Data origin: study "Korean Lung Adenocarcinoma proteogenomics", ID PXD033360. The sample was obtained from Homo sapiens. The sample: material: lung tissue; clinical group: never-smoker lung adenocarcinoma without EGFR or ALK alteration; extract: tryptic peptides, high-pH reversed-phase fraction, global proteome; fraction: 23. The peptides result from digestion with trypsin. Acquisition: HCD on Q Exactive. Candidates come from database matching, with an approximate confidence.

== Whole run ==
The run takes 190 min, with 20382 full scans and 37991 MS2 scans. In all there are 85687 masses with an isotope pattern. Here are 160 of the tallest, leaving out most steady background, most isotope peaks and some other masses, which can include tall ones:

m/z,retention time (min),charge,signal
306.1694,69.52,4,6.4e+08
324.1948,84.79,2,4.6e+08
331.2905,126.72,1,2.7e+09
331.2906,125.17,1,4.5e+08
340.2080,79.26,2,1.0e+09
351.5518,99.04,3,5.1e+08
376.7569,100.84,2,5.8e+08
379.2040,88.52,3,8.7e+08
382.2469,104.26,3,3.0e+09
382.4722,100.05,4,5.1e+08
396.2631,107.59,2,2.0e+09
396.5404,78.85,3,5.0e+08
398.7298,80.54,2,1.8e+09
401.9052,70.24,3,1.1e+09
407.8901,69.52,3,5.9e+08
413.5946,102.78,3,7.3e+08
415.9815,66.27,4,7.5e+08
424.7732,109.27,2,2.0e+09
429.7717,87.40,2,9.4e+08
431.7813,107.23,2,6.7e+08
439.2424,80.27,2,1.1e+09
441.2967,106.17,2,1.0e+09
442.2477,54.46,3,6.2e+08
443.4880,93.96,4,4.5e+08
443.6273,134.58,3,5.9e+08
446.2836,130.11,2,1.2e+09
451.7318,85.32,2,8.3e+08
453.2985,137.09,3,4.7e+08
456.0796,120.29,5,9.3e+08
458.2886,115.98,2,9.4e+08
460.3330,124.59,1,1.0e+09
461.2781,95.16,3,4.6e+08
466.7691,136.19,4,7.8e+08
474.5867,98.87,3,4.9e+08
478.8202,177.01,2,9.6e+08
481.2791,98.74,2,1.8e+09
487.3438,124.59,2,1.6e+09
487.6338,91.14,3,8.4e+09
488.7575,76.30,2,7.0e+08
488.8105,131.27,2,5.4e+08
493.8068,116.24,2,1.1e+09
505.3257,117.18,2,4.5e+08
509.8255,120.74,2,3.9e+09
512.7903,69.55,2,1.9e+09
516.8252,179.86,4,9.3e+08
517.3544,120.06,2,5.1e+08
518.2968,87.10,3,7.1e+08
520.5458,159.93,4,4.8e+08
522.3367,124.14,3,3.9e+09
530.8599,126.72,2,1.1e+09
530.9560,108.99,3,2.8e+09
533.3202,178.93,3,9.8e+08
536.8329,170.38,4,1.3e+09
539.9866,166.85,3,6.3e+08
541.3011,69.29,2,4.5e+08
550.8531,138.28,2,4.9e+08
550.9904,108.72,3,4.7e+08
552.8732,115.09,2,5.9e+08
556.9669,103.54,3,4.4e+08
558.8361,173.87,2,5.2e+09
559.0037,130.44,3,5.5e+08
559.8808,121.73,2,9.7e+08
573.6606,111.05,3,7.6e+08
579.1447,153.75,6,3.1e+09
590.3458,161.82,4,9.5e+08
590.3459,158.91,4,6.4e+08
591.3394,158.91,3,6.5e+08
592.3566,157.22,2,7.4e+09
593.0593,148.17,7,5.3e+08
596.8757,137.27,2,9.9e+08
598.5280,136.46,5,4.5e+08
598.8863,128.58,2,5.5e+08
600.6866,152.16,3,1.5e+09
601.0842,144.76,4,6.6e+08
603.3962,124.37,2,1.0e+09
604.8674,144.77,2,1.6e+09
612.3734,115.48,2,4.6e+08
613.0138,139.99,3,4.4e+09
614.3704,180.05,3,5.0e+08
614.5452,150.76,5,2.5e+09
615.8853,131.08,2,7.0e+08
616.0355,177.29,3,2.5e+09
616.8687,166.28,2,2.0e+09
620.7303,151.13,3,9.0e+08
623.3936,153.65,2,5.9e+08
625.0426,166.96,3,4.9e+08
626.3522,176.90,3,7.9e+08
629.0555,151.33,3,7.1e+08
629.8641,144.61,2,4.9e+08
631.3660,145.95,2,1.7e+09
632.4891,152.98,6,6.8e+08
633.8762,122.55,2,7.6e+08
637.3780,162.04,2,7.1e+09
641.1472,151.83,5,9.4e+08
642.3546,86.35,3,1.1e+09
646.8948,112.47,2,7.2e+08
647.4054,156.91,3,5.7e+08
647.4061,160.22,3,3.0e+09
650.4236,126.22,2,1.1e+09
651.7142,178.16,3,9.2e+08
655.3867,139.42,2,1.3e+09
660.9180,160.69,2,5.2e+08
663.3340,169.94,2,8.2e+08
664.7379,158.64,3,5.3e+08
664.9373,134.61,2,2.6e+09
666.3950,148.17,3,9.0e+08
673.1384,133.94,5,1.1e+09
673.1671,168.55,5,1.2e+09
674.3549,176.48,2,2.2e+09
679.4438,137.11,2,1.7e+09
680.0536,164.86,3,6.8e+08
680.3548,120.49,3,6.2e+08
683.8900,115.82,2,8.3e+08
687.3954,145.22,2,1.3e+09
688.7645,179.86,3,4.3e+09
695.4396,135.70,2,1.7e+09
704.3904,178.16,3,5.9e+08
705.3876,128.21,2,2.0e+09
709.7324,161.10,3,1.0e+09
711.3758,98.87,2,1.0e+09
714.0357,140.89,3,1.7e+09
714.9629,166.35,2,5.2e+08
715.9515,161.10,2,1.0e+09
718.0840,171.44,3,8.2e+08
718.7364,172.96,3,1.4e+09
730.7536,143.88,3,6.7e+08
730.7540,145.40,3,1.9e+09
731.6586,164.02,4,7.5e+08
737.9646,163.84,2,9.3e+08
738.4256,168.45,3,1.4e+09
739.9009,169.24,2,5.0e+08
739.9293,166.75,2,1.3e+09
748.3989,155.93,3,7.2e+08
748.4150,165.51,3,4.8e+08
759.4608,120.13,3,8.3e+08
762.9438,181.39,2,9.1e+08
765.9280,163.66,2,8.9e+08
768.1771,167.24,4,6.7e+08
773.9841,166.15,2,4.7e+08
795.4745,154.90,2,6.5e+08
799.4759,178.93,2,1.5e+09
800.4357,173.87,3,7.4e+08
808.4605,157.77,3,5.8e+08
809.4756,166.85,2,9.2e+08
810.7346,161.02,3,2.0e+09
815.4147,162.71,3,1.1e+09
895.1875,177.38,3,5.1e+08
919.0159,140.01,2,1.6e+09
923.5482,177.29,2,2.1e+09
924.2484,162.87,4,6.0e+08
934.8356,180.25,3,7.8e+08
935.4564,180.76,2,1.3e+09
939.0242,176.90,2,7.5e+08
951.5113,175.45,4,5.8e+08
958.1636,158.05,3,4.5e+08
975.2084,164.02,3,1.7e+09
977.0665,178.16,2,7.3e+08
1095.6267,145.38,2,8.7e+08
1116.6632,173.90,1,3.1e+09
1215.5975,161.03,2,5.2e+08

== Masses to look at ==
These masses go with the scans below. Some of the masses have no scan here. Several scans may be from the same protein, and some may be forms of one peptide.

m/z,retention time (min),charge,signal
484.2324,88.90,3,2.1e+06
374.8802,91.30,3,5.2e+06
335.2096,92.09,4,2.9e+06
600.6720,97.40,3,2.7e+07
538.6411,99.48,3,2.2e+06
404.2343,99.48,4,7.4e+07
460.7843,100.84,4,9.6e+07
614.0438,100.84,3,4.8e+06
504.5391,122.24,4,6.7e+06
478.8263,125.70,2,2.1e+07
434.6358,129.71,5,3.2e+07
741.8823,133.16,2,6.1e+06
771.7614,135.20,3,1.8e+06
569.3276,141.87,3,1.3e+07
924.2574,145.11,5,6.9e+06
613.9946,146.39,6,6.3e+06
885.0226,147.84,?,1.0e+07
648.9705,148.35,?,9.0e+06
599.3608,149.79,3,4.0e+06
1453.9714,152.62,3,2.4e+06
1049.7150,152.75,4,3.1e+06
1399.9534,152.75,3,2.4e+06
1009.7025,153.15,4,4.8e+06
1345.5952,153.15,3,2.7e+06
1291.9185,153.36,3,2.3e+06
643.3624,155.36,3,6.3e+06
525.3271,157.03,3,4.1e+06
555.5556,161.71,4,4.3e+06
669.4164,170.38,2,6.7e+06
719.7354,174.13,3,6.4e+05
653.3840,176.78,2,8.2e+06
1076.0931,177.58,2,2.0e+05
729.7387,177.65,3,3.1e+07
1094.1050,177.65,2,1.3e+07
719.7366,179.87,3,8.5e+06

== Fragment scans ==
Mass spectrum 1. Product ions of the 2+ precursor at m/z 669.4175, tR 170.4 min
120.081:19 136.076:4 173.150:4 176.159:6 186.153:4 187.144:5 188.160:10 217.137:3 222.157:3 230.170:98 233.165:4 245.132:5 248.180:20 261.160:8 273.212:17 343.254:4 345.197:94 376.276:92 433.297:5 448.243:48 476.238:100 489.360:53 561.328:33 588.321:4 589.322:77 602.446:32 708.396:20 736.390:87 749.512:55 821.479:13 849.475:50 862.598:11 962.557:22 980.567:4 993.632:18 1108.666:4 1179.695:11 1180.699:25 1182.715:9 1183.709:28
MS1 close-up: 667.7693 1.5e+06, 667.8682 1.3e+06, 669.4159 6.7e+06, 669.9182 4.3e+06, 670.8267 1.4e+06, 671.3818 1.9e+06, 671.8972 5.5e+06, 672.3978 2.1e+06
Explained peaks: 476.238 [b(2)], 230.170 [cleaved tag], 345.197 [b(1)], 376.276 [y(1)], 736.390 [b(4)], 589.322 [b(3)], 749.512 [y(4)], 489.360 [y(2)], 849.475 [b(5)], 448.243 [a(2)], 561.328 [a(3)], 602.446 [y(3)], 962.557 [b(6)], 708.396 [a(4)], 120.081 [imm. F], 993.632 [y(6)], 821.479 [a(5)], 862.598 [y(5)], 261.160 [int. IF], 245.132 [int. MI], 233.165 [int. IF-CO], 217.137 [int. MI-CO]
Assignment: [+229.1629]-DMIFLLK[+229.1629]
Estimated probability: 0.99
From: Caspase-10 (CASP10, Q92851)

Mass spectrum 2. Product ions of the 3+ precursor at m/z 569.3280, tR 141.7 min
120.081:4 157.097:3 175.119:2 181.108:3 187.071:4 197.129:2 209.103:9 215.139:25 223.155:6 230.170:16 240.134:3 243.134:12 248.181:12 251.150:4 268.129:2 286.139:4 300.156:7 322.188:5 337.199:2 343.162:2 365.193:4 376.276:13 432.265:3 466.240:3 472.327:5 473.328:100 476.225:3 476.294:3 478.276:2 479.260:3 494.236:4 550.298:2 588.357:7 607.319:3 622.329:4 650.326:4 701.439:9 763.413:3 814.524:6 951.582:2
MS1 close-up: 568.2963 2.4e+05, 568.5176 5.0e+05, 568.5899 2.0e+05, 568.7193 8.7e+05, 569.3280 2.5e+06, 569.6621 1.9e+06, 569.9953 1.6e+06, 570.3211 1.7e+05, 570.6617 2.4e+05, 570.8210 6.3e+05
Explained peaks: 473.328 [y(2)], 215.139 [a(2)], 230.170 [cleaved tag], 376.276 [y(1)], 243.134 [b(2)], 701.439 [y(4)], 209.103 [int. AH], 300.156 [b(3)], 588.357 [y(3)], 814.524 [y(5)], 223.155 [int. HI-CO], 322.188 [int. AHI], 251.150 [int. HI], 365.193 [int. GVAH], 187.071 [int. EG], 286.139 [int. EGV], 157.097 [int. GV], 479.260 [int. HIID], 476.294 [y(6)(2+)], 181.108 [int. AH-CO], 268.129 [int. EGV-H2O], 343.162 [int. GVEG], 951.582 [y(6)]
Assignment: LEGVEGVAHIIDPK[+229.1629]
Estimated probability: 0.99
From: Cytoplasmic dynein 1 heavy chain 1 (DYNC1H1, Q14204)

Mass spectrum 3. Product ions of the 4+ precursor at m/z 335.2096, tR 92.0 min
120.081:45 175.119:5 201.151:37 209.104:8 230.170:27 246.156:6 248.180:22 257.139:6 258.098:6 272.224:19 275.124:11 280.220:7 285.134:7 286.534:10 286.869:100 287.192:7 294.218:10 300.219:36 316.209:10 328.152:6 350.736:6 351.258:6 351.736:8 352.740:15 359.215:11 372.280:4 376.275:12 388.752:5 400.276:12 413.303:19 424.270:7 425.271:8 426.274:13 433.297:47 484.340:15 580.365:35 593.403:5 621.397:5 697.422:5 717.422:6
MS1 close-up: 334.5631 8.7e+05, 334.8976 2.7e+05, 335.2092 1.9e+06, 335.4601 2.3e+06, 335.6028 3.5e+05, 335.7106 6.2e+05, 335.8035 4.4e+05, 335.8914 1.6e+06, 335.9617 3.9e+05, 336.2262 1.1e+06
Explained peaks: no assignments
Assignment: unidentified

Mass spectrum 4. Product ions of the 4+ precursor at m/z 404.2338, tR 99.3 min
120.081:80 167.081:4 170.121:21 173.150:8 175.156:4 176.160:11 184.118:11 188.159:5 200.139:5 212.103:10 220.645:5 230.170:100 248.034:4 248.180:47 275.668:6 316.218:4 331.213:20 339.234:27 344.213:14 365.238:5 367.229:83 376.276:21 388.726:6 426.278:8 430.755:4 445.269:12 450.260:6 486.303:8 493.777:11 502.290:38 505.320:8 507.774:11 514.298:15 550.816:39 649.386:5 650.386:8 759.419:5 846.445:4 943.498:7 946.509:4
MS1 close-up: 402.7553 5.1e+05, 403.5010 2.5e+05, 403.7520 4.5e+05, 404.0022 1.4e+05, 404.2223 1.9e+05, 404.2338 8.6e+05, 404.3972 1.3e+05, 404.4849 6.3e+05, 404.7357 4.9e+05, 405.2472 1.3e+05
Explained peaks: 230.170 [cleaved tag], 367.229 [b(1)], 120.081 [imm. F], 550.816 [y(7)(2+)], 502.290 [y(6)(2+)], 339.234 [a(1)], 376.276 [y(1)], 331.213 [y(3)(2+)], 514.298 [b(2)], 445.269 [y(5)(2+)], 184.118 [b(1)(2+)], 493.777 [y(6)-NH3(2+)], 212.103 [int. PN], 505.320 [y(2)], 486.303 [a(2)], 388.726 [y(4)(2+)], 759.419 [y(4)-NH3]
Assignment: [+229.1629]-HFPNIDREK[+229.1629]
Estimated probability: 0.99
From: Cytoplasmic dynein 1 heavy chain 1 (DYNC1H1, Q14204)

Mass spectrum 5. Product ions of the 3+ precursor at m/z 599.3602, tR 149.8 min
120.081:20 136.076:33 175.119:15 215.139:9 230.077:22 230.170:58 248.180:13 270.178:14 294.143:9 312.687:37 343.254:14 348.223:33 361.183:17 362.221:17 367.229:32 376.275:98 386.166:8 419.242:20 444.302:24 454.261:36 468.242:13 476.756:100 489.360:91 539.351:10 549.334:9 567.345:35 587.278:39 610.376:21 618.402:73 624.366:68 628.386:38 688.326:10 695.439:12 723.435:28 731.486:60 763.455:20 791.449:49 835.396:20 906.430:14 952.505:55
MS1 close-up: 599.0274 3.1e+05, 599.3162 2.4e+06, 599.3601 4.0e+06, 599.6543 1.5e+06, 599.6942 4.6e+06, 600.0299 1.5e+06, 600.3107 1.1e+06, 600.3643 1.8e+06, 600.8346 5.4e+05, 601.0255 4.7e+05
Explained peaks: 476.756 [b(7)(2+)], 376.275 [y(1)], 489.360 [y(2)], 618.402 [y(3)], 624.366 [b(4)], 731.486 [y(4)], 230.170 [cleaved tag], 952.505 [b(7)], 312.687 [b(4)(2+)], 454.261 [b(2)], 567.345 [b(3)], 367.229 [b(1)], 723.435 [b(5)], 230.077 [int. ND], 419.242 [b(6)(2+)], 362.221 [b(5)(2+)], 468.242 [b(7)-NH3(2+)], 695.439 [a(5)], 539.351 [a(3)], 549.334 [b(3)-H2O], 386.166 [int. GVND]
Assignment: [+229.1629]-HSLGVNDILEIK[+229.1629]
Estimated probability: 0.99
From: Cleavage and polyadenylation specificity factor subunit 6 (CPSF6, Q16630)

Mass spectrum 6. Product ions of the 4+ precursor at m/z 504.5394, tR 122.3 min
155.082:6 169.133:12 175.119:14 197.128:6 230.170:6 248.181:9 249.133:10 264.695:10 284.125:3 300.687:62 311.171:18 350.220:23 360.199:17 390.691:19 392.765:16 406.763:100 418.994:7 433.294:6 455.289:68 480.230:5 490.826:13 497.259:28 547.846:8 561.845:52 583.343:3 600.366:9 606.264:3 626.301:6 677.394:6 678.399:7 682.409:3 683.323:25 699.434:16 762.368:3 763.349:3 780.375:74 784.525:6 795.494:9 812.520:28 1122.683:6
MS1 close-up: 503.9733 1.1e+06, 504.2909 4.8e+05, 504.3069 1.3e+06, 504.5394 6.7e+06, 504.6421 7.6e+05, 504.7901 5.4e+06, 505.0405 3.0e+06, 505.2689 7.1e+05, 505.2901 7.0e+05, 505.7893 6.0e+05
Explained peaks: 406.763 [b(5)(2+)], 780.375 [y(7)], 455.289 [b(6)(2+)], 300.687 [b(3)(2+)], 561.845 [b(8)(2+)], 497.259 [y(4)], 812.520 [b(5)], 683.323 [y(6)], 350.220 [b(4)(2+)], 390.691 [y(7)(2+)], 311.171 [int. PVN], 360.199 [y(3)], 699.434 [b(4)], 175.119 [y(1)], 169.133 [int. PV-CO], 249.133 [y(4)(2+)], 600.366 [b(3)], 795.494 [b(5)-NH3], 1122.683 [b(8)], 155.082 [int. PG], 626.301 [y(5)], 784.525 [a(5)], 197.128 [int. PV], 230.170 [cleaved tag], 480.230 [y(4)-NH3], 762.368 [y(7)-H2O], 682.409 [b(4)-NH3], 583.343 [b(3)-NH3], 763.349 [y(7)-NH3], 284.125 [int. PGE], 606.264 [int. PGEHGQ]
Assignment: [+229.1629]-RVDVIPVNLPGEHGQR
Estimated probability: 0.99
From: Fibronectin (FN1, P02751)

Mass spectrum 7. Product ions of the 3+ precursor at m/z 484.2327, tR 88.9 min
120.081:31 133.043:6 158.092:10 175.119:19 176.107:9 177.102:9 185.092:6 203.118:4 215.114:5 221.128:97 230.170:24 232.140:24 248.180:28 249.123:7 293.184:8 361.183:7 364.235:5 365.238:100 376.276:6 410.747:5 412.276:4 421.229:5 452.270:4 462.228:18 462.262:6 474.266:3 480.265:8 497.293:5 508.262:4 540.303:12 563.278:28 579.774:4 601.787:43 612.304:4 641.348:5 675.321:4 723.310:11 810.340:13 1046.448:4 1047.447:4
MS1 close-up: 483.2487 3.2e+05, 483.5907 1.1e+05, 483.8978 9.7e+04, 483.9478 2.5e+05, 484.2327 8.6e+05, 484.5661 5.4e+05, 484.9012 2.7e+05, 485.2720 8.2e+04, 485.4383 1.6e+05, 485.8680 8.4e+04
Explained peaks: 120.081 [imm. F], 563.278 [y(5)], 230.170 [cleaved tag], 232.140 [y(2)], 175.119 [y(1)], 462.228 [y(4)], 810.340 [y(7)], 723.310 [y(6)], 158.092 [y(1)-NH3], 361.183 [y(3)], 133.043 [imm. C(cam)], 215.114 [y(2)-NH3], 641.348 [b(3)]
Assignment: [+229.1629]-TFYSC[+57.0215]TTEGR
Estimated probability: 0.99
From: Fibronectin (FN1, P02751)

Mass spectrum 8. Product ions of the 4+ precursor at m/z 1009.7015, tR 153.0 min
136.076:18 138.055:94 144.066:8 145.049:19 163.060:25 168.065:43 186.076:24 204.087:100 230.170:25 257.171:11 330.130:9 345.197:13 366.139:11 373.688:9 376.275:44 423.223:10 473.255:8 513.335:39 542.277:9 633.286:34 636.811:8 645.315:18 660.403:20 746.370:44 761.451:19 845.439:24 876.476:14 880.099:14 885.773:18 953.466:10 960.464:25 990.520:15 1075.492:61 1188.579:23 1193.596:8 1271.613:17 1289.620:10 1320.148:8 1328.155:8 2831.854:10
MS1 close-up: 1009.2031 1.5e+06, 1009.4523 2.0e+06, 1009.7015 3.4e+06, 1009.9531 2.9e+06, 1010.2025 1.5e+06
Explained peaks: 204.087 [HexNAc oxonium], 138.055 [HexNAc fragment oxonium], 1075.492 [b(7)], 746.370 [b(4)], 376.275 [y(1)], 168.065 [HexNAc-2H2O oxonium], 513.335 [y(2)], 633.286 [b(3)], 960.464 [b(6)], 230.170 [cleaved tag], 186.076 [HexNAc-H2O oxonium], 845.439 [b(5)], 1188.579 [b(8)], 660.403 [y(3)], 761.451 [y(4)], 885.773 [Y0(3+)], 136.076 [imm. Y], 1271.613 [b(9)-H2O], 990.520 [y(6)], 876.476 [y(5)], 345.197 [b(1)], 366.139 [HexHexNAc oxonium], 257.171 [y(2)(2+)], 1289.620 [b(9)], 953.466 [Y1(3+)], 330.130 [int. VDD], 144.066 [HexNAc fragment oxonium], 1328.155 [Y0(2+)], 473.255 [b(2)]
Assignment: [+229.1629]-DQC[+57.0215]IVDDITYNVN[+1378.4757]DTFHK[+229.1629] isolated at M+2
Estimated probability: 0.90
From: Fibronectin (FN1, P02751)

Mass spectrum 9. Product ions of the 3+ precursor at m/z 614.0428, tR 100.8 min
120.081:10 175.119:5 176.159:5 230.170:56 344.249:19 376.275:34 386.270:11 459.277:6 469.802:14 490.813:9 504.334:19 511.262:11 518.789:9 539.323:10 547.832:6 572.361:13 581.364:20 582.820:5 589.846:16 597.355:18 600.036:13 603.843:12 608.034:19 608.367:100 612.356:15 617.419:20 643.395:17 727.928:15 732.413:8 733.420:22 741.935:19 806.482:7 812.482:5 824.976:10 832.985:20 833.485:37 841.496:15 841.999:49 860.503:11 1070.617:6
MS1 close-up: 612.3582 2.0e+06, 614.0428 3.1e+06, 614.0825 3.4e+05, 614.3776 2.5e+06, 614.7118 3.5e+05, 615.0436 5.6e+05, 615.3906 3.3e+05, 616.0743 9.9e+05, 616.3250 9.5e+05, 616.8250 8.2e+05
Explained peaks: 608.367 [precursor-NH3(3+)], 230.170 [cleaved tag], 376.275 [y(1)], 617.419 [y(3)], 608.034 [precursor-H2O(3+)], 504.334 [y(2)], 597.355 [b(3)-NH3], 612.356 [b(8)(2+)], 727.928 [y(10)(2+)], 603.843 [b(8)-NH3(2+)], 386.270 [b(1)], 860.503 [y(5)], 539.323 [b(7)-NH3(2+)], 490.813 [b(6)(2+)], 547.832 [b(7)(2+)]
Assignment: [+229.1629]-RVEPLRNELQK[+229.1629]
Estimated probability: 0.99
From: Cytoplasmic dynein 1 heavy chain 1 (DYNC1H1, Q14204)

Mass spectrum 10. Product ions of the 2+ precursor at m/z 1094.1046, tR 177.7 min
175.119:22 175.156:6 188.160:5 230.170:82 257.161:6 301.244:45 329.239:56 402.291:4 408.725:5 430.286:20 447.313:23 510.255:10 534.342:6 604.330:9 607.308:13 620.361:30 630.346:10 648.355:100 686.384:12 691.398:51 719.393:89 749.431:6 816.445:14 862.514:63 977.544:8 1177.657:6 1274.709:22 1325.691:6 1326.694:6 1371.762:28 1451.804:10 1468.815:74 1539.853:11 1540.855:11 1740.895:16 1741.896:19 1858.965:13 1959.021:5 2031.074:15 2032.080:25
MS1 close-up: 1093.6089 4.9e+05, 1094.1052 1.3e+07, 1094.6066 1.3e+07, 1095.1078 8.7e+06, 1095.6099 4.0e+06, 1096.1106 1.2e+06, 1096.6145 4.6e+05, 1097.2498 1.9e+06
Explained peaks: 648.355 [b(3)], 719.393 [b(4)], 230.170 [cleaved tag], 1468.815 [y(13)], 862.514 [y(7)], 329.239 [b(1)], 691.398 [a(4)], 301.244 [a(1)], 620.361 [a(3)], 1371.762 [y(12)], 175.119 [y(1)], 1274.709 [y(11)], 430.286 [b(2)], 1741.896 [y(15)-NH3 iso1], 1740.895 [y(15)-NH3], 816.445 [b(5)], 607.308 [int. PPPSID], 1858.965 [y(16)], 686.384 [y(12)(2+)], 630.346 [b(3)-H2O], 510.255 [int. PPSID], 977.544 [y(8)], 749.431 [y(6)], 1177.657 [y(10)], 1326.694 [b(10) iso1], 534.342 [y(4)], 257.161 [y(2)-NH3], 1325.691 [b(10)], 402.291 [a(2)]
Assignment: [+229.1629]-VTW[+31.9898]APPPSIDLTNFLVR
Estimated probability: 0.90
From: Fibronectin (FN1, P02751)

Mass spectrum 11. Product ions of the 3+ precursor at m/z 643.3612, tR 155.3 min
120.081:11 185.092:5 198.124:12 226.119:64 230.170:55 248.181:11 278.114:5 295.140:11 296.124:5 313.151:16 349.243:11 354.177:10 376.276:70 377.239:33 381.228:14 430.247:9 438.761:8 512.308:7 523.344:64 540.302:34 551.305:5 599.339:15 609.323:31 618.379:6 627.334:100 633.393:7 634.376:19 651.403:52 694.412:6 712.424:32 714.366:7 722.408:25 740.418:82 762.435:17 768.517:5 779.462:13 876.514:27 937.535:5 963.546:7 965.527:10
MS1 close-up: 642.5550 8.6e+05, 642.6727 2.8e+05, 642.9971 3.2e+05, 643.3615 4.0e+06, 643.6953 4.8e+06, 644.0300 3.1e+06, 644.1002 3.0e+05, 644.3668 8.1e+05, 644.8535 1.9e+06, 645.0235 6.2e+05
Explained peaks: 627.334 [b(3)], 740.418 [b(4)], 376.276 [y(1)], 523.344 [y(2)], 226.119 [int. PQ], 230.170 [cleaved tag], 651.403 [y(3)], 540.302 [b(2)], 377.239 [b(1)], 712.424 [a(4)], 609.323 [b(3)-H2O], 876.514 [y(5)], 722.408 [b(4)-H2O], 634.376 [y(3)-NH3], 762.435 [y(4)-NH3], 313.151 [int. PQS], 599.339 [a(3)], 779.462 [y(4)], 198.124 [int. PQ-CO], 349.243 [a(1)], 295.140 [int. PQS-H2O], 120.081 [imm. F], 965.527 [b(6)], 354.177 [int. PQQ], 430.247 [y(5)-NH3(2+)], 438.761 [y(5)(2+)], 963.546 [y(6)], 512.308 [a(2)], 633.393 [y(3)-H2O], 185.092 [int. SP], 937.535 [a(6)]
Assignment: [+229.1629]-FYSLPQSPQQFK[+229.1629]
Estimated probability: 0.99
From: Aspartate--tRNA ligase, mitochondrial (DARS2, Q6PI48)

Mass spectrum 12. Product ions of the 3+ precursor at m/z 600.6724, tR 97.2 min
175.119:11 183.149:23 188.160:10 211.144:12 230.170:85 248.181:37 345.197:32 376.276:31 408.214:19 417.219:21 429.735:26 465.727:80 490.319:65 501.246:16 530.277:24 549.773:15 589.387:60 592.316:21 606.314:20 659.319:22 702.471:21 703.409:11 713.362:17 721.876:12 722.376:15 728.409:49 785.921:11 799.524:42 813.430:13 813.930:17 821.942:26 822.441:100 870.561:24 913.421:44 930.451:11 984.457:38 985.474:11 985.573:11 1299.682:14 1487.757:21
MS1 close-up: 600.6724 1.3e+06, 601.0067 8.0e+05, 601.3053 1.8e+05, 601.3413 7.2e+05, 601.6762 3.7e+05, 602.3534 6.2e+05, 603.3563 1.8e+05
Explained peaks: 230.170 [cleaved tag], 465.727 [b(6)(2+)], 490.319 [y(2)], 589.387 [y(3)], 728.409 [y(11)(2+)], 913.421 [b(6)-NH3], 799.524 [y(5)], 984.457 [b(7)-NH3], 345.197 [b(1)], 376.276 [y(1)], 530.277 [b(3)], 870.561 [y(6)], 183.149 [int. PI-CO], 659.319 [b(4)], 702.471 [y(4)], 606.314 [b(9)(2+)], 408.214 [b(5)(2+)], 501.246 [b(7)(2+)], 549.773 [b(8)(2+)], 211.144 [int. PI], 930.451 [b(6)]
Assignment: [+229.1629]-DGQERDAPIVNK[+229.1629]
Estimated probability: 0.99
From: Fibronectin (FN1, P02751)

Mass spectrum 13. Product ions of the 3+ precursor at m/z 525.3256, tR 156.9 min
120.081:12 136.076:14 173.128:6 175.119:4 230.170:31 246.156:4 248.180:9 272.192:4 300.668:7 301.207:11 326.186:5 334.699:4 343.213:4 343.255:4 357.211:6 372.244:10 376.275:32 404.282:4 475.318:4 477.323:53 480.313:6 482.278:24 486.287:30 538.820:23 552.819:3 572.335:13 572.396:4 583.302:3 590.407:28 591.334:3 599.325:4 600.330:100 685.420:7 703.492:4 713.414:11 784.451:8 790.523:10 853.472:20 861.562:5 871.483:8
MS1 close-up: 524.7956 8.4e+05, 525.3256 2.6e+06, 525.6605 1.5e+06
Explained peaks: 600.330 [b(4)], 477.323 [y(2)], 376.275 [y(1)], 230.170 [cleaved tag], 486.287 [b(3)], 590.407 [y(3)], 853.472 [b(7)-H2O], 572.335 [a(4)], 713.414 [b(5)], 301.207 [b(1)], 790.523 [y(5)], 372.244 [b(2)], 871.483 [b(7)], 784.451 [b(6)], 685.420 [a(5)], 861.562 [y(6)], 703.492 [y(4)], 572.396 [y(3)-H2O], 583.302 [b(4)-NH3]
Assignment: [+229.1629]-AANNIASLLTK[+229.1629]
Estimated probability: 0.99
From: tRNA (guanine(6)-N(2))-methyltransferase THUMP3 (THUMPD3, Q9BV44)

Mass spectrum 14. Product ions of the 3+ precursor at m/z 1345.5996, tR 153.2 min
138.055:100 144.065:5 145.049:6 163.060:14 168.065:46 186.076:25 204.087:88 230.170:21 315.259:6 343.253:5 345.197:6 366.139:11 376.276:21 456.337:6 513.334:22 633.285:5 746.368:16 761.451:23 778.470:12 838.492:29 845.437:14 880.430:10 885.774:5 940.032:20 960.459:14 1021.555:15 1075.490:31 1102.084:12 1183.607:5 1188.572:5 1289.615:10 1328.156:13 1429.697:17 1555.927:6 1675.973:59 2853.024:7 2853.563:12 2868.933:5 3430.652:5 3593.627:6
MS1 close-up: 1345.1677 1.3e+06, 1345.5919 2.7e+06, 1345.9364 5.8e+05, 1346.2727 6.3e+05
Explained peaks: 138.055 [HexNAc fragment oxonium], 204.087 [HexNAc oxonium], 168.065 [HexNAc-2H2O oxonium], 1075.490 [b(7)], 186.076 [HexNAc-H2O oxonium], 761.451 [y(4)], 513.334 [y(2)], 230.170 [cleaved tag], 376.276 [y(1)], 1429.697 [Y1(2+)], 746.368 [b(4)], 845.437 [b(5)], 960.459 [b(6)], 1328.156 [Y0(2+)], 366.139 [HexHexNAc oxonium], 1289.615 [b(9)], 345.197 [b(1)], 633.285 [b(3)], 1188.572 [b(8)], 885.774 [Y0(3+)], 144.065 [HexNAc fragment oxonium]
Assignment: [+229.1629]-DQC[+57.0215]IVDDITYNVN[+1378.4757]DTFHK[+229.1629] isolated at M+1
Estimated probability: 0.90
From: Fibronectin (FN1, P02751)

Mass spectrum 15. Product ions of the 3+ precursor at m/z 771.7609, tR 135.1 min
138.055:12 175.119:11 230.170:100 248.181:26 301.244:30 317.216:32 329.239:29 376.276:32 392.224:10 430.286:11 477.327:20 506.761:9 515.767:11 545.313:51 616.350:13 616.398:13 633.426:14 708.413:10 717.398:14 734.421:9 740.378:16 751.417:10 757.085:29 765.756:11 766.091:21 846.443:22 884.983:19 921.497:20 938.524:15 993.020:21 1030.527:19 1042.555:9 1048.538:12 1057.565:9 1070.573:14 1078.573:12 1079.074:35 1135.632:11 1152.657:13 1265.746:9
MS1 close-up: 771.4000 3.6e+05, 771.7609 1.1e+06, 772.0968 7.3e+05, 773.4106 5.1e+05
Explained peaks: 230.170 [cleaved tag], 545.313 [b(3)], 317.216 [y(3)(2+)], 376.276 [y(1)], 301.244 [a(1)], 329.239 [b(1)], 846.443 [b(6)], 993.020 [y(15)(2+)], 766.091 [precursor-NH3(3+)], 477.327 [y(2)], 921.497 [y(5)-NH3], 1030.527 [b(8)-H2O], 884.983 [y(13)(2+)], 938.524 [y(5)], 633.426 [y(3)], 717.398 [b(5)], 1152.657 [y(7)], 616.350 [b(4)], 616.398 [y(3)-NH3], 1048.538 [b(8)], 430.286 [b(2)], 1135.632 [y(7)-NH3], 765.756 [precursor-H2O(3+)], 1265.746 [y(8)], 734.421 [y(10)(2+)]
Assignment: [+229.1629]-VTDATETTITISW[+31.9898]RTK[+229.1629]
Estimated probability: 0.90
From: Fibronectin (FN1, P02751)

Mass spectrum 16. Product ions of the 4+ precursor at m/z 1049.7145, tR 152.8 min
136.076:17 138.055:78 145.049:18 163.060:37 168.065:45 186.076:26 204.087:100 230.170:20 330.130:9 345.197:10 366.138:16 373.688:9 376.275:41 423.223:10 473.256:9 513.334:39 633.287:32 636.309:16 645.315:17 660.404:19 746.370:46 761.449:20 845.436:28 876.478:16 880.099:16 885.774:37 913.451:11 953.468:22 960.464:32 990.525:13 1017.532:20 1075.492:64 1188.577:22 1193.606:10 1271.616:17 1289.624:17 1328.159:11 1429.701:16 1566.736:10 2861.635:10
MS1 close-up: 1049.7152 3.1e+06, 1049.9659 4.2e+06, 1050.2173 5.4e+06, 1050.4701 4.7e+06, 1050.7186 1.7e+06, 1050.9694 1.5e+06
Explained peaks: 204.087 [HexNAc oxonium], 138.055 [HexNAc fragment oxonium], 1075.492 [b(7)], 746.370 [b(4)], 168.065 [HexNAc-2H2O oxonium], 376.275 [y(1)], 513.334 [y(2)], 885.774 [Y0(3+)], 633.287 [b(3)], 960.464 [b(6)], 845.436 [b(5)], 186.076 [HexNAc-H2O oxonium], 953.468 [Y1(3+)], 1188.577 [b(8)], 230.170 [cleaved tag], 761.449 [y(4)], 660.404 [y(3)], 1271.616 [b(9)-H2O], 1289.624 [b(9)], 136.076 [imm. Y], 366.138 [HexHexNAc oxonium], 1429.701 [Y1(2+)], 876.478 [y(5)], 990.525 [y(6)], 1328.159 [Y0(2+)], 1566.736 [b(11)], 345.197 [b(1)], 473.256 [b(2)], 330.130 [int. VDD]
Assignment: [+229.1629]-DQC[+57.0215]IVDDITYNVN[+1540.5285]DTFHK[+229.1629]
Estimated probability: 0.90
From: Fibronectin (FN1, P02751)

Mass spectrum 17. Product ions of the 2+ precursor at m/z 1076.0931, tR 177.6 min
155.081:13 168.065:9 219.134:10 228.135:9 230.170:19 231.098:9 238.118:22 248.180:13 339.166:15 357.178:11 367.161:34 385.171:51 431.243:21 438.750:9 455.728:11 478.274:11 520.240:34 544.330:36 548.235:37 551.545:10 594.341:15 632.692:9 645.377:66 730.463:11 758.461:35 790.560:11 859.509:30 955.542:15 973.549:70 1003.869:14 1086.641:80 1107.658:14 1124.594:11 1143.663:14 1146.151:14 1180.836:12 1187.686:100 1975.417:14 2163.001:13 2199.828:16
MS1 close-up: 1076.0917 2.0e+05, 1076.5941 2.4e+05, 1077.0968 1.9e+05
Explained peaks: 1187.686 [b(9)], 1086.641 [b(8)], 973.549 [b(7)], 645.377 [b(4)], 385.171 [int. PGTE], 548.235 [int. PGTEY], 544.330 [b(3)], 758.461 [b(5)], 859.509 [b(6)], 431.243 [b(2)], 230.170 [cleaved tag], 955.542 [b(7)-H2O], 155.081 [int. PG], 357.178 [int. TPGT], 730.463 [a(5)], 219.134 [y(2)], 231.098 [int. TE], 228.135 [int. NL]
Assignment: [+229.1629]-NSITLTNLTPGTEYVVSI
Estimated probability: 0.99
From: Fibronectin (FN1, P02751)

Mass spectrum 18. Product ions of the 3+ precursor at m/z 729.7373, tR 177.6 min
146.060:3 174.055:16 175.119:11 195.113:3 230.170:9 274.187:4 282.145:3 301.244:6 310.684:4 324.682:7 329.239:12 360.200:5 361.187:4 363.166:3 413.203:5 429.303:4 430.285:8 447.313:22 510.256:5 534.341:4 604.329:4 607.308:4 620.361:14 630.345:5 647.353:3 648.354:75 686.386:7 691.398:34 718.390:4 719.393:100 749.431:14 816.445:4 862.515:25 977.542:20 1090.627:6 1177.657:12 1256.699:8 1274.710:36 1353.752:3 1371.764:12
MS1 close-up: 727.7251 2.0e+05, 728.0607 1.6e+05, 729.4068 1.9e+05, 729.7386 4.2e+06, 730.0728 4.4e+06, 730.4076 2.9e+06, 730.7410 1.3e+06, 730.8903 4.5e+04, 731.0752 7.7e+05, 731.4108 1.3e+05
Same neutral mass as scan 10, in a different charge state and at about the same time. The peaks in common include that scan's y(4), y(6), y(7), y(8), y(10), y(11), y(12) and y(12)(2+).
Explained peaks: 719.393 [b(4)], 648.354 [b(3)], 1274.710 [y(11)], 691.398 [a(4)], 862.515 [y(7)], 977.542 [y(8)], 620.361 [a(3)], 749.431 [y(6)], 1177.657 [y(10)], 329.239 [b(1)], 1371.764 [y(12)], 175.119 [y(1)], 230.170 [cleaved tag], 1256.699 [y(11)-H2O], 430.285 [b(2)], 686.386 [y(12)(2+)], 301.244 [a(1)], 1090.627 [y(9)], 413.203 [int. PSID], 630.345 [b(3)-H2O], 510.256 [int. PPSID], 816.445 [b(5)], 607.308 [int. PPPSID], 534.341 [y(4)], 274.187 [y(2)], 363.166 [int. TNF], 195.113 [int. PP], 1353.752 [y(12)-H2O], 282.145 [int. PPS]
Assignment: [+229.1629]-VTW[+31.9898]APPPSIDLTNFLVR
Estimated probability: 0.90
From: Fibronectin (FN1, P02751)

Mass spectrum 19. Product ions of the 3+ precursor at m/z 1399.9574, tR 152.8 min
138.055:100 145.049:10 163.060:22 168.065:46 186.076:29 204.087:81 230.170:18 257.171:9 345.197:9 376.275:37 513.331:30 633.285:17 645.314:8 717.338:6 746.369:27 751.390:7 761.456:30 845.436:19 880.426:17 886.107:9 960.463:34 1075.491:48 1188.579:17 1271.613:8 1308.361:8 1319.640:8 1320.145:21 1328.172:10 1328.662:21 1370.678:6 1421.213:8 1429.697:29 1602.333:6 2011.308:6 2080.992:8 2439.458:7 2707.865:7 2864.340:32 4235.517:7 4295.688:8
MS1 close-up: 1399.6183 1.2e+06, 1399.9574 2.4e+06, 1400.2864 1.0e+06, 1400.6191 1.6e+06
Explained peaks: no assignments
Assignment: no peptide assigned

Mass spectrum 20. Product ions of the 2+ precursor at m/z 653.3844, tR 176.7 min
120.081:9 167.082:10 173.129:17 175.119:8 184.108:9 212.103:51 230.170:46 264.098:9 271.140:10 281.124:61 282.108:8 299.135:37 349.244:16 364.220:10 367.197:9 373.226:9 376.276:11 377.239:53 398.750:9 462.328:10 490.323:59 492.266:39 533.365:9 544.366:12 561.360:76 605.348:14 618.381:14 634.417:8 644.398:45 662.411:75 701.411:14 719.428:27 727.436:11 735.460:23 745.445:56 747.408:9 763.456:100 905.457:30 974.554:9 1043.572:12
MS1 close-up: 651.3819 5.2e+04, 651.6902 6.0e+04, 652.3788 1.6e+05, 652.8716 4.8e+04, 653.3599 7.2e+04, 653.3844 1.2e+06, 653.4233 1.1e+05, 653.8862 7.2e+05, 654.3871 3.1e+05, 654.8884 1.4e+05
Explained peaks: 763.456 [b(5)], 561.360 [b(3)], 662.411 [b(4)], 281.124 [int. PNS-H2O], 490.323 [b(2)], 745.445 [b(5)-H2O], 377.239 [b(1)], 212.103 [int. PN], 230.170 [cleaved tag], 644.398 [b(4)-H2O], 299.135 [int. PNS], 735.460 [a(5)], 349.244 [a(1)], 1043.572 [b(8)-H2O], 462.328 [a(2)], 120.081 [imm. F], 974.554 [b(7)], 184.108 [int. PN-CO], 533.365 [a(3)], 634.417 [a(4)]
Assignment: [+229.1629]-FLATTPNSLL
Estimated probability: 0.99
From: Fibronectin (FN1, P02751)

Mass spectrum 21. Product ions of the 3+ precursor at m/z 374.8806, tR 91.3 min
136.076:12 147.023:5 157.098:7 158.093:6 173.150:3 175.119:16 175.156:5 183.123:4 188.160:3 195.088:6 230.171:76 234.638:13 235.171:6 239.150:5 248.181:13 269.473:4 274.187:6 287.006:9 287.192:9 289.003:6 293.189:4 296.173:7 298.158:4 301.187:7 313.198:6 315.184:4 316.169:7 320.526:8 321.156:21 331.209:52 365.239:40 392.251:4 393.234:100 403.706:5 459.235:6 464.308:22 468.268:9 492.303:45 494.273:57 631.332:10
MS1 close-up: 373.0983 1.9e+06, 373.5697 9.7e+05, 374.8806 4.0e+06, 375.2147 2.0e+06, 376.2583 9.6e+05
Explained peaks: 393.234 [b(1)], 230.171 [cleaved tag], 494.273 [y(4)], 492.303 [b(2)], 365.239 [a(1)], 464.308 [a(2)], 321.156 [y(2)-NH3], 136.076 [imm. Y], 631.332 [y(5)], 316.169 [y(5)(2+)], 157.098 [int. GV], 313.198 [int. GVR], 195.088 [int. HG], 315.184 [b(3)(2+)]
Assignment: [+229.1629]-YVHGVRY
Estimated probability: 0.80
Alternative assignments: none of these (prob. 0.20)
From: Fibronectin (FN1, P02751), if the peptide is right

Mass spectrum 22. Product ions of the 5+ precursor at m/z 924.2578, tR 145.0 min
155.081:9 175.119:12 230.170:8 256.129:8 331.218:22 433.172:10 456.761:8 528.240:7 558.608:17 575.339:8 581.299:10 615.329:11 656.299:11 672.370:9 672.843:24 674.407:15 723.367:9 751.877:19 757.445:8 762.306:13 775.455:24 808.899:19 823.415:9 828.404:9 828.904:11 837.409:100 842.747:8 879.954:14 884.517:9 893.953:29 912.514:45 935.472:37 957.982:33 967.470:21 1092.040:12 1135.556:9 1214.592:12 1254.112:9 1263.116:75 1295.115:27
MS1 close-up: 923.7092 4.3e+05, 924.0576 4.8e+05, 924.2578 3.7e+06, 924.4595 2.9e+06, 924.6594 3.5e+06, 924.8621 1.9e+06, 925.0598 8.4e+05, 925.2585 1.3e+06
Explained peaks: 837.409 [b(14)(2+)], 1263.116 [y(23)-CH4SO(2+)], 912.514 [b(6)], 935.472 [y(16)-CH4SO(2+)], 957.982 [b(16)(2+)], 893.953 [b(15)(2+)], 1295.115 [y(23)(2+)], 775.455 [b(5)], 672.843 [b(10)(2+)], 331.218 [b(1)], 967.470 [y(16)(2+)], 808.899 [b(13)(2+)], 751.877 [b(12)(2+)], 674.407 [b(4)], 175.119 [y(1)], 828.904 [b(14)-NH3(2+)], 615.329 [b(9)(2+)], 433.172 [int. PGYD], 884.517 [a(6)], 723.367 [b(11)(2+)], 672.370 [y(5)], 828.404 [b(14)-H2O(2+)], 155.081 [int. PG], 230.170 [cleaved tag], 575.339 [b(3)], 757.445 [b(5)-H2O], 256.129 [int. PGT], 456.761 [b(6)(2+)], 528.240 [int. PGTSGQ]
Assignment: [+229.1629]-TPFVTHPGYDTGNGIQLPGTSGQQPSVGQQM[+15.9949]IFEEHGFRR isolated at M+1
Estimated probability: 0.60
Alternative assignments: [+229.1629]-TPFVTHPGYDTGNGIQLP[+15.9949]GTSGQQPSVGQQMIFEEHGFRR isolated at M+1 (prob. 0.15); [+229.1629]-TPFVTHPGYDTGNGIQLPGTSGQQP[+15.9949]SVGQQMIFEEHGFRR isolated at M+1 (prob. 0.15)
From: Fibronectin (FN1, P02751)

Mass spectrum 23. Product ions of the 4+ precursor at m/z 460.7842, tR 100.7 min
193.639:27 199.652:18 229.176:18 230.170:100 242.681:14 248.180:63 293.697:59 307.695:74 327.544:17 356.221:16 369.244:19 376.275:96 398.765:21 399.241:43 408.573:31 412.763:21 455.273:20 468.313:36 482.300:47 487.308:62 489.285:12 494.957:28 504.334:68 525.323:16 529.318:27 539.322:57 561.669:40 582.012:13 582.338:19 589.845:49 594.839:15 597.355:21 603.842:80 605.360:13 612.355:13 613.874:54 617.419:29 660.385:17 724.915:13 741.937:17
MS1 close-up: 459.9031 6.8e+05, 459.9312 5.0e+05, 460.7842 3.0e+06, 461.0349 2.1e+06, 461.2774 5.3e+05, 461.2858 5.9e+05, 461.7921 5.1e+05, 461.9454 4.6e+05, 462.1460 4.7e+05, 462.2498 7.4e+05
Same neutral mass as scan 9, at another charge and at about the same time. Recurring here: scan 9's b(8)(2+), y(1), y(2) and y(3).
Explained peaks: 230.170 [cleaved tag], 376.275 [y(1)], 603.842 [b(8)-NH3(2+)], 307.695 [b(3)(2+)], 504.334 [y(2)], 487.308 [y(2)-NH3], 539.322 [b(7)-NH3(2+)], 613.874 [y(8)(2+)], 482.300 [b(6)-NH3(2+)], 468.313 [b(2)-NH3], 408.573 [b(8)(3+)], 617.419 [y(3)], 193.639 [b(1)(2+)], 412.763 [b(5)(2+)], 597.355 [b(3)-NH3], 660.385 [b(9)-NH3(2+)], 327.544 [b(6)(3+)], 356.221 [b(4)(2+)], 612.355 [b(8)(2+)], 605.360 [y(8)-NH3(2+)]
Assignment: [+229.1629]-RVEPLRNELQK[+229.1629]
Estimated probability: 0.99
From: Cytoplasmic dynein 1 heavy chain 1 (DYNC1H1, Q14204)

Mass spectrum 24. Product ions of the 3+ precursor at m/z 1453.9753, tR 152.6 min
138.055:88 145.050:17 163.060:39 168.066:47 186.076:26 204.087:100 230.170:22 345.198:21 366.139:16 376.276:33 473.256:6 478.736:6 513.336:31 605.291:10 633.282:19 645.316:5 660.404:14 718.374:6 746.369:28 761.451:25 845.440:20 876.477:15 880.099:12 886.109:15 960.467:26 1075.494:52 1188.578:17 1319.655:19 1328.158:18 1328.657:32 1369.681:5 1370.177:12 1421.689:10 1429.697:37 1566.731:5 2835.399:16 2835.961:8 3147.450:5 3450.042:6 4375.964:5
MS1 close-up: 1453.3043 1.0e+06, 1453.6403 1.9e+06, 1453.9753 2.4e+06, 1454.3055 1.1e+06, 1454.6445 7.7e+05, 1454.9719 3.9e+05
Explained peaks: 204.087 [HexNAc oxonium], 138.055 [HexNAc fragment oxonium], 1075.494 [b(7)], 168.066 [HexNAc-2H2O oxonium], 1429.697 [Y1(2+)], 376.276 [y(1)], 1328.657 [Y0(2+) iso1], 513.336 [y(2)], 746.369 [b(4)], 186.076 [HexNAc-H2O oxonium], 960.467 [b(6)], 761.451 [y(4)], 230.170 [cleaved tag], 345.198 [b(1)], 845.440 [b(5)], 633.282 [b(3)], 1328.158 [Y0(2+)], 1188.578 [b(8)], 366.139 [HexHexNAc oxonium], 876.477 [y(5)], 660.404 [y(3)], 605.291 [a(3)], 718.374 [a(4)], 473.256 [b(2)], 1566.731 [b(11)]
Assignment: [+229.1629]-DQC[+57.0215]IVDDITYNVN[+1702.5813]DTFHK[+229.1629] isolated at M+2
Estimated probability: 0.90
From: Fibronectin (FN1, P02751)

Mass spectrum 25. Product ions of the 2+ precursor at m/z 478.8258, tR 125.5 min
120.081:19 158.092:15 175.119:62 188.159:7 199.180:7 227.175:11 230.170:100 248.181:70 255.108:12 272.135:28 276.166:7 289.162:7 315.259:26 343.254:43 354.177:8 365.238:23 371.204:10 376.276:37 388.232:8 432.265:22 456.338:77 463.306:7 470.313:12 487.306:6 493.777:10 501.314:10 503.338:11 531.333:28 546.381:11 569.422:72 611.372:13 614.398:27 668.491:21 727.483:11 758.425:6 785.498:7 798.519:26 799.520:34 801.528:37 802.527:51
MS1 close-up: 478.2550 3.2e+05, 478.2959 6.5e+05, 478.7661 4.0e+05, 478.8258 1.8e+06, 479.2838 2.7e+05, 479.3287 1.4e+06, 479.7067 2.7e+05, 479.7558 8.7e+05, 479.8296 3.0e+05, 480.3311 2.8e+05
Explained peaks: 230.170 [cleaved tag], 456.338 [b(2)], 569.422 [b(3)], 175.119 [y(1)], 343.254 [b(1)], 272.135 [y(3)-NH3], 614.398 [y(6)], 315.259 [a(1)], 668.491 [b(4)], 158.092 [y(1)-NH3], 470.313 [precursor-NH3(2+)], 227.175 [int. LL], 501.314 [y(5)], 371.204 [y(4)-NH3], 388.232 [y(4)], 199.180 [int. LL-CO], 289.162 [y(3)]
Assignment: [+229.1629]-ILLVGGR
Estimated probability: 0.98
From: Kelch-like protein 34 (KLHL34, Q8N239)

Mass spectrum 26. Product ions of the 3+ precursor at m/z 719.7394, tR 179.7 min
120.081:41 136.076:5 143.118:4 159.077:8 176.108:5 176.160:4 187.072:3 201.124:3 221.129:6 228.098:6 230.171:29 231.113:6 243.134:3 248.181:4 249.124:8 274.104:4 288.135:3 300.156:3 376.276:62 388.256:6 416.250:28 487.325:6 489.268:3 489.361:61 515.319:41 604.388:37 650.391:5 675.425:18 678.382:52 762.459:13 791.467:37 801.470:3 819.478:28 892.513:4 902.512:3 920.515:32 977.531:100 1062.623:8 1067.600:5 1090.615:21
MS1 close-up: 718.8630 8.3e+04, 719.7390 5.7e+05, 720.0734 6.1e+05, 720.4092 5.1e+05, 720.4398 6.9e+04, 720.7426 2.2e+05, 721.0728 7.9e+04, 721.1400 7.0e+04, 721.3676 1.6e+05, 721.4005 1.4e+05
Explained peaks: 977.531 [b(6)], 376.276 [y(1)], 489.361 [y(2)], 678.382 [b(3)], 515.319 [b(2)], 120.081 [imm. F], 791.467 [b(4)], 604.388 [y(3)], 920.515 [b(5)], 230.171 [cleaved tag], 819.478 [y(6)], 416.250 [b(1)], 1090.615 [b(7)], 675.425 [y(4)], 762.459 [y(5)], 159.077 [int. TG], 1062.623 [a(7)], 249.124 [int. FT], 231.113 [int. FT-H2O], 221.129 [int. FT-CO], 487.325 [a(2)], 388.256 [a(1)], 1067.600 [y(8)], 136.076 [imm. Y], 650.391 [a(3)], 892.513 [a(5)], 274.104 [int. SAD], 243.134 [int. LE], 801.470 [y(6)-H2O], 300.156 [int. LEG], 187.072 [int. EG]
Assignment: [+229.1629]-WVYLEGIFTGSADIK[+229.1629]
Estimated probability: 0.99
From: Cytoplasmic dynein 1 heavy chain 1 (DYNC1H1, Q14204)

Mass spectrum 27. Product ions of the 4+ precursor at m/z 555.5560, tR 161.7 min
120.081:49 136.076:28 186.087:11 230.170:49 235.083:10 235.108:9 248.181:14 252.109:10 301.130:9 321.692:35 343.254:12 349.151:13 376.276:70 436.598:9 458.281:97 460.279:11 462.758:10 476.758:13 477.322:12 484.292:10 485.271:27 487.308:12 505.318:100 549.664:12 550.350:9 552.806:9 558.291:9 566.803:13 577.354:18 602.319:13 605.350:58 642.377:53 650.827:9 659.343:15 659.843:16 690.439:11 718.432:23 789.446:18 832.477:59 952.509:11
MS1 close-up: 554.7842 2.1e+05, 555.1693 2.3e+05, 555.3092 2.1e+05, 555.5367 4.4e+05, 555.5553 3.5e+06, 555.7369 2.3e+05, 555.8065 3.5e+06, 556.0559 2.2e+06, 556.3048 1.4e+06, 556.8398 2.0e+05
Explained peaks: 505.318 [y(2)], 458.281 [b(2)], 376.276 [y(1)], 832.477 [b(5)], 605.350 [b(3)], 642.377 [y(3)], 230.170 [cleaved tag], 120.081 [imm. F], 321.692 [y(3)(2+)], 136.076 [imm. Y], 485.271 [b(6)(2+)], 718.432 [b(4)], 789.446 [y(4)], 577.354 [a(3)], 659.843 [b(9)(2+) iso1], 659.343 [b(9)(2+)], 476.758 [b(6)-NH3(2+)], 602.319 [b(8)(2+)], 349.151 [int. YAN], 566.803 [b(7)(2+)], 343.254 [b(1)], 487.308 [y(2)-H2O], 186.087 [int. AN], 690.439 [a(4)], 952.509 [b(6)-NH3], 252.109 [int. NH], 650.827 [b(9)-NH3(2+)], 235.108 [int. YA], 558.291 [b(7)-NH3(2+)], 301.130 [int. HY]
Assignment: [+229.1629]-LDFINHYANLFHEK[+229.1629]
Estimated probability: 0.99
From: Cytoplasmic dynein 1 heavy chain 1 (DYNC1H1, Q14204)

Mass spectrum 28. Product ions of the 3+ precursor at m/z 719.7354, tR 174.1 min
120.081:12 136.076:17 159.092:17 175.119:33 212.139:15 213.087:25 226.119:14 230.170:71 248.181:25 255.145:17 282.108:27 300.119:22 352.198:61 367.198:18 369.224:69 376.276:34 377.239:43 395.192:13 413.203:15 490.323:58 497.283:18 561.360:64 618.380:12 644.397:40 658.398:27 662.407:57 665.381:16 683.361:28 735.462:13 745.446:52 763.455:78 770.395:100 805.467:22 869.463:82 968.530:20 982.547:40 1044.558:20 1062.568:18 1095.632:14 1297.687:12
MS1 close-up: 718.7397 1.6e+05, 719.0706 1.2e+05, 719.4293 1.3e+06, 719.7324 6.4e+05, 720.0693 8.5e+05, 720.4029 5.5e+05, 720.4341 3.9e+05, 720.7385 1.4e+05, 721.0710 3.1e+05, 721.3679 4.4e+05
Compared with scan 20, the neutral mass is about 851.43 Da heavier. The peaks in common include scan 20's b(1), b(2), b(3), b(4) and b(5).
Explained peaks: 770.395 [y(6)], 869.463 [y(7)], 763.455 [b(5)], 230.170 [cleaved tag], 369.224 [y(3)], 561.360 [b(3)], 352.198 [y(3)-NH3], 490.323 [b(2)], 662.407 [b(4)], 745.446 [b(5)-H2O], 377.239 [b(1)], 644.397 [b(4)-H2O], 982.547 [y(8)], 175.119 [y(1)], 683.361 [y(5)], 282.108 [int. PN[+0.9840]S-H2O], 213.087 [int. PN[+0.9840]], 300.119 [int. PN[+0.9840]S], 1044.558 [b(8)-H2O], 1062.568 [b(8)], 497.283 [y(4)], 255.145 [y(2)-NH3], 159.092 [imm. W], 413.203 [int. PN[+0.9840]SL], 226.119 [int. QP], 1095.632 [y(9)], 735.462 [a(5)], 120.081 [imm. F], 1297.687 [y(11)]
Assignment: [+229.1629]-FLATTPN[+0.9840]SLLVSWQPPR
Estimated probability: 0.95
From: Fibronectin (FN1, P02751)

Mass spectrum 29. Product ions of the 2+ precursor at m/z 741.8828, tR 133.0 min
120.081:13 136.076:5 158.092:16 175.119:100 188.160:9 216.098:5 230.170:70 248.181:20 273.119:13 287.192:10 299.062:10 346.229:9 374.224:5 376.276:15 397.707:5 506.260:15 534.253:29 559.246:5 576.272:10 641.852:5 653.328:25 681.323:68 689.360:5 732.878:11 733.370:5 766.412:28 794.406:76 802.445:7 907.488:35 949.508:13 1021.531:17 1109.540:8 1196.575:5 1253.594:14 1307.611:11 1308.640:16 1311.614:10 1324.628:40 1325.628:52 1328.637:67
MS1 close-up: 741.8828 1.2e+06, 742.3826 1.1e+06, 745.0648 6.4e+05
Explained peaks: 175.119 [y(1)], 794.406 [b(5)], 230.170 [cleaved tag], 681.323 [b(4)], 907.488 [b(6)], 534.253 [b(3)], 766.412 [a(5)], 653.328 [a(4)], 1021.531 [b(7)], 1308.640 [b(10)], 158.092 [y(1)-NH3], 506.260 [a(3)], 120.081 [imm. F], 949.508 [y(8)], 273.119 [y(2)-NH3], 732.878 [precursor-H2O(2+)], 287.192 [b(1)], 576.272 [y(5)], 346.229 [a(2)], 1109.540 [y(9)], 802.445 [y(7)], 216.098 [int. NT], 559.246 [y(5)-NH3], 689.360 [y(6)], 733.370 [precursor-NH3(2+)], 374.224 [b(2)], 1196.575 [y(10)]
Assignment: [+229.1629]-GSC[+57.0215]FLINTADR
Estimated probability: 0.99
From: Retinoblastoma-binding protein 5 (RBBP5, Q15291)

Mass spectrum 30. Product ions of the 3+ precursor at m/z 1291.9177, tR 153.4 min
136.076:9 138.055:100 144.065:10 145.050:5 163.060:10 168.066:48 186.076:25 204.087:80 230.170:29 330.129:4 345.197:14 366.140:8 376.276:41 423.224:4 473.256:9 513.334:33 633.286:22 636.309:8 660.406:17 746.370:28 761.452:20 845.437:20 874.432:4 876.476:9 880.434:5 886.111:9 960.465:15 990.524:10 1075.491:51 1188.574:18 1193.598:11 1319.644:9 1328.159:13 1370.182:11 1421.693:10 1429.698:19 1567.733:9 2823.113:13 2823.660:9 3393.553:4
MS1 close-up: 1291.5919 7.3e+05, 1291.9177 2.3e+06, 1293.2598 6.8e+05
Explained peaks: 138.055 [HexNAc fragment oxonium], 204.087 [HexNAc oxonium], 1075.491 [b(7)], 168.066 [HexNAc-2H2O oxonium], 376.276 [y(1)], 513.334 [y(2)], 230.170 [cleaved tag], 746.370 [b(4)], 186.076 [HexNAc-H2O oxonium], 633.286 [b(3)], 845.437 [b(5)], 761.452 [y(4)], 1429.698 [Y1(2+)], 1188.574 [b(8)], 660.406 [y(3)], 960.465 [b(6)], 345.197 [b(1)], 1328.159 [Y0(2+)], 144.065 [HexNAc fragment oxonium], 990.524 [y(6)], 876.476 [y(5)], 136.076 [imm. Y], 473.256 [b(2)], 366.140 [HexHexNAc oxonium], 330.129 [int. VDD]
Assignment: [+229.1629]-DQC[+57.0215]IVDDITYNVN[+1216.4229]DTFHK[+229.1629] isolated at M+2
Estimated probability: 0.90
From: Fibronectin (FN1, P02751)

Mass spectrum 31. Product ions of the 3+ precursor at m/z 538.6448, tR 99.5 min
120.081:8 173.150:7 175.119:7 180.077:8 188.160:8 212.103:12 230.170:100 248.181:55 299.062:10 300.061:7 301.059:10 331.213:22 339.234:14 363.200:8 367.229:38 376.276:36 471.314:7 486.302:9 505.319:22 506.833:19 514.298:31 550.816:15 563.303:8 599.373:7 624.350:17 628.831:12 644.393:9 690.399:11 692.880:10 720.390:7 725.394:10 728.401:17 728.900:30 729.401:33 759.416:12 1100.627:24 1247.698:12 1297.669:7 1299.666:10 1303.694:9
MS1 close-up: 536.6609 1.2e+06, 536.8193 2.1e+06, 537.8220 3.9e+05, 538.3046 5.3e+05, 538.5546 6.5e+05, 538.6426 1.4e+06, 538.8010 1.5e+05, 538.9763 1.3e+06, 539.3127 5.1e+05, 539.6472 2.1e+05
Same neutral mass as scan 4, at another charge and at about the same time. The peaks in common include scan 4's b(1), b(2), y(1), y(2), y(3)(2+) and y(7)(2+).
Explained peaks: 230.170 [cleaved tag], 367.229 [b(1)], 376.276 [y(1)], 514.298 [b(2)], 1100.627 [y(7)], 331.213 [y(3)(2+)], 505.319 [y(2)], 624.350 [y(8)(2+)], 550.816 [y(7)(2+)], 339.234 [a(1)], 759.416 [y(4)-NH3], 1247.698 [y(8)], 212.103 [int. PN], 725.394 [b(4)], 486.302 [a(2)], 644.393 [y(3)-NH3], 363.200 [b(4)(2+)], 120.081 [imm. F]
Assignment: [+229.1629]-HFPNIDREK[+229.1629]
Estimated probability: 0.99
From: Cytoplasmic dynein 1 heavy chain 1 (DYNC1H1, Q14204)

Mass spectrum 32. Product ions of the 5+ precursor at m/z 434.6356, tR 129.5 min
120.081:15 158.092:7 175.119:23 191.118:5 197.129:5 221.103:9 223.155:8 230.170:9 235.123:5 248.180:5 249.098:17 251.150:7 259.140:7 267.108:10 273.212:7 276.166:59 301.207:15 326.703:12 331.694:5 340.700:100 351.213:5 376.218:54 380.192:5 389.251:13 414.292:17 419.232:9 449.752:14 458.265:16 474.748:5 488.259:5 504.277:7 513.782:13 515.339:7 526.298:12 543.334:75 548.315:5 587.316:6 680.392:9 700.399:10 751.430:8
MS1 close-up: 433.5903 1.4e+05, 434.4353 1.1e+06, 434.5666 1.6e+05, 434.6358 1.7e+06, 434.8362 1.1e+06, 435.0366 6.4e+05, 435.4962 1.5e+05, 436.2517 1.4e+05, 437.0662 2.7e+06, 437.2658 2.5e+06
Explained peaks: 340.700 [b(4)(2+)], 543.334 [b(3)], 276.166 [y(2)], 376.218 [b(5)(2+)], 175.119 [y(1)], 414.292 [b(2)], 249.098 [int. EH-H2O], 301.207 [b(1)], 120.081 [imm. F], 449.752 [b(6)(2+)], 389.251 [y(3)], 513.782 [b(7)(2+)], 267.108 [int. EH], 700.399 [y(6)-CH4SO], 230.170 [cleaved tag], 680.392 [b(4)], 223.155 [int. HI-CO], 751.430 [b(5)], 158.092 [y(1)-NH3], 251.150 [int. HI], 259.140 [y(2)-NH3], 515.339 [a(3)], 273.212 [a(1)], 504.277 [y(4)], 587.316 [y(5)-CH4SO], 380.192 [int. LEH], 331.694 [b(4)-H2O(2+)]
Assignment: [+229.1629]-ALEHAFQLEHIM[+15.9949]DLTR
Estimated probability: 0.90
From: Cytoplasmic dynein 1 heavy chain 1 (DYNC1H1, Q14204)

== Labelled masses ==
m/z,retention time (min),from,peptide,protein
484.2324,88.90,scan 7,[+229.1629]-TFYSC[+57.0215]TTEGR,FN1
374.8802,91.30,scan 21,[+229.1629]-YVHGVRY (uncertain),"FN1, if the peptide is right"
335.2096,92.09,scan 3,unknown,-
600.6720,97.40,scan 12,[+229.1629]-DGQERDAPIVNK[+229.1629],FN1
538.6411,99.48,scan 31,[+229.1629]-HFPNIDREK[+229.1629],DYNC1H1
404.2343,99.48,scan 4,[+229.1629]-HFPNIDREK[+229.1629],DYNC1H1
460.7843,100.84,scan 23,[+229.1629]-RVEPLRNELQK[+229.1629],DYNC1H1
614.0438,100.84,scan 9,[+229.1629]-RVEPLRNELQK[+229.1629],DYNC1H1
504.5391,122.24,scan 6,[+229.1629]-RVDVIPVNLPGEHGQR,FN1
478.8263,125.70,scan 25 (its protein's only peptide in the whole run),[+229.1629]-ILLVGGR,KLHL34 (rests on one peptide)
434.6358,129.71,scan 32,[+229.1629]-ALEHAFQLEHIM[+15.9949]DLTR,DYNC1H1
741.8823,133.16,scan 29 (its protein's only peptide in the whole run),[+229.1629]-GSC[+57.0215]FLINTADR,RBBP5 (rests on one peptide)
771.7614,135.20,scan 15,[+229.1629]-VTDATETTITISW[+31.9898]RTK[+229.1629],FN1
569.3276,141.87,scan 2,LEGVEGVAHIIDPK[+229.1629],DYNC1H1
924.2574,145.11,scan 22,[+229.1629]-TPFVTHPGYDTGNGIQLPGTSGQQPSVGQQM[+15.9949]IFEEHGFRR isolated at M+1 (site uncertain),FN1
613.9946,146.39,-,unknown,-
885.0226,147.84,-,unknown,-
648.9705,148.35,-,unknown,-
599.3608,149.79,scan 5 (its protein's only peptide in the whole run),[+229.1629]-HSLGVNDILEIK[+229.1629],CPSF6 (rests on one peptide)
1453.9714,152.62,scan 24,[+229.1629]-DQC[+57.0215]IVDDITYNVN[+1702.5813]DTFHK[+229.1629] isolated at M+2,FN1
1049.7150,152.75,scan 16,[+229.1629]-DQC[+57.0215]IVDDITYNVN[+1540.5285]DTFHK[+229.1629],FN1
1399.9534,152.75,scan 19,unknown,-
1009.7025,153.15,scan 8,[+229.1629]-DQC[+57.0215]IVDDITYNVN[+1378.4757]DTFHK[+229.1629] isolated at M+2,FN1
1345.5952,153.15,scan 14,[+229.1629]-DQC[+57.0215]IVDDITYNVN[+1378.4757]DTFHK[+229.1629] isolated at M+1,FN1
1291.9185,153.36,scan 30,[+229.1629]-DQC[+57.0215]IVDDITYNVN[+1216.4229]DTFHK[+229.1629] isolated at M+2,FN1
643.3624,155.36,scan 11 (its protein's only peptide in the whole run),[+229.1629]-FYSLPQSPQQFK[+229.1629],DARS2 (rests on one peptide)
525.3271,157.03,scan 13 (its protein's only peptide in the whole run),[+229.1629]-AANNIASLLTK[+229.1629],THUMPD3 (rests on one peptide)
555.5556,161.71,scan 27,[+229.1629]-LDFINHYANLFHEK[+229.1629],DYNC1H1
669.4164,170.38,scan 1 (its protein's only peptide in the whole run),[+229.1629]-DMIFLLK[+229.1629],CASP10 (rests on one peptide)
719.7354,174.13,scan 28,[+229.1629]-FLATTPN[+0.9840]SLLVSWQPPR,FN1
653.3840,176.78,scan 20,[+229.1629]-FLATTPNSLL,FN1
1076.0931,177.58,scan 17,[+229.1629]-NSITLTNLTPGTEYVVSI,FN1
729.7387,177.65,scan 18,[+229.1629]-VTW[+31.9898]APPPSIDLTNFLVR,FN1
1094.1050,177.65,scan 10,[+229.1629]-VTW[+31.9898]APPPSIDLTNFLVR,FN1
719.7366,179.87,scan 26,[+229.1629]-WVYLEGIFTGSADIK[+229.1629],DYNC1H1

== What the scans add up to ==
- Scans 2, 4, 9, 23, 26, 27, 31 and 32: 6 peptides of Cytoplasmic dynein 1 heavy chain 1 (DYNC1H1, Q14204). These scans cover residues 1544-1558, 2244-2257, 2436-2451, 2857-2865, 3177-3190 and 3408-3418 of its 4646 residues.
- Scans 6, 7, 8, 10, 12, 14, 15, 16, 17, 18, 20, 22, 24, 28 and 30: 10 peptides of Fibronectin (FN1, P02751). These scans cover residues 370-379, 516-533, 938-953, 1158-1169, 1376-1392, 1502-1519, 1913-1928, 2002-2018 and 2111-2150 of its 2477 residues. Scan 21 may belong here too.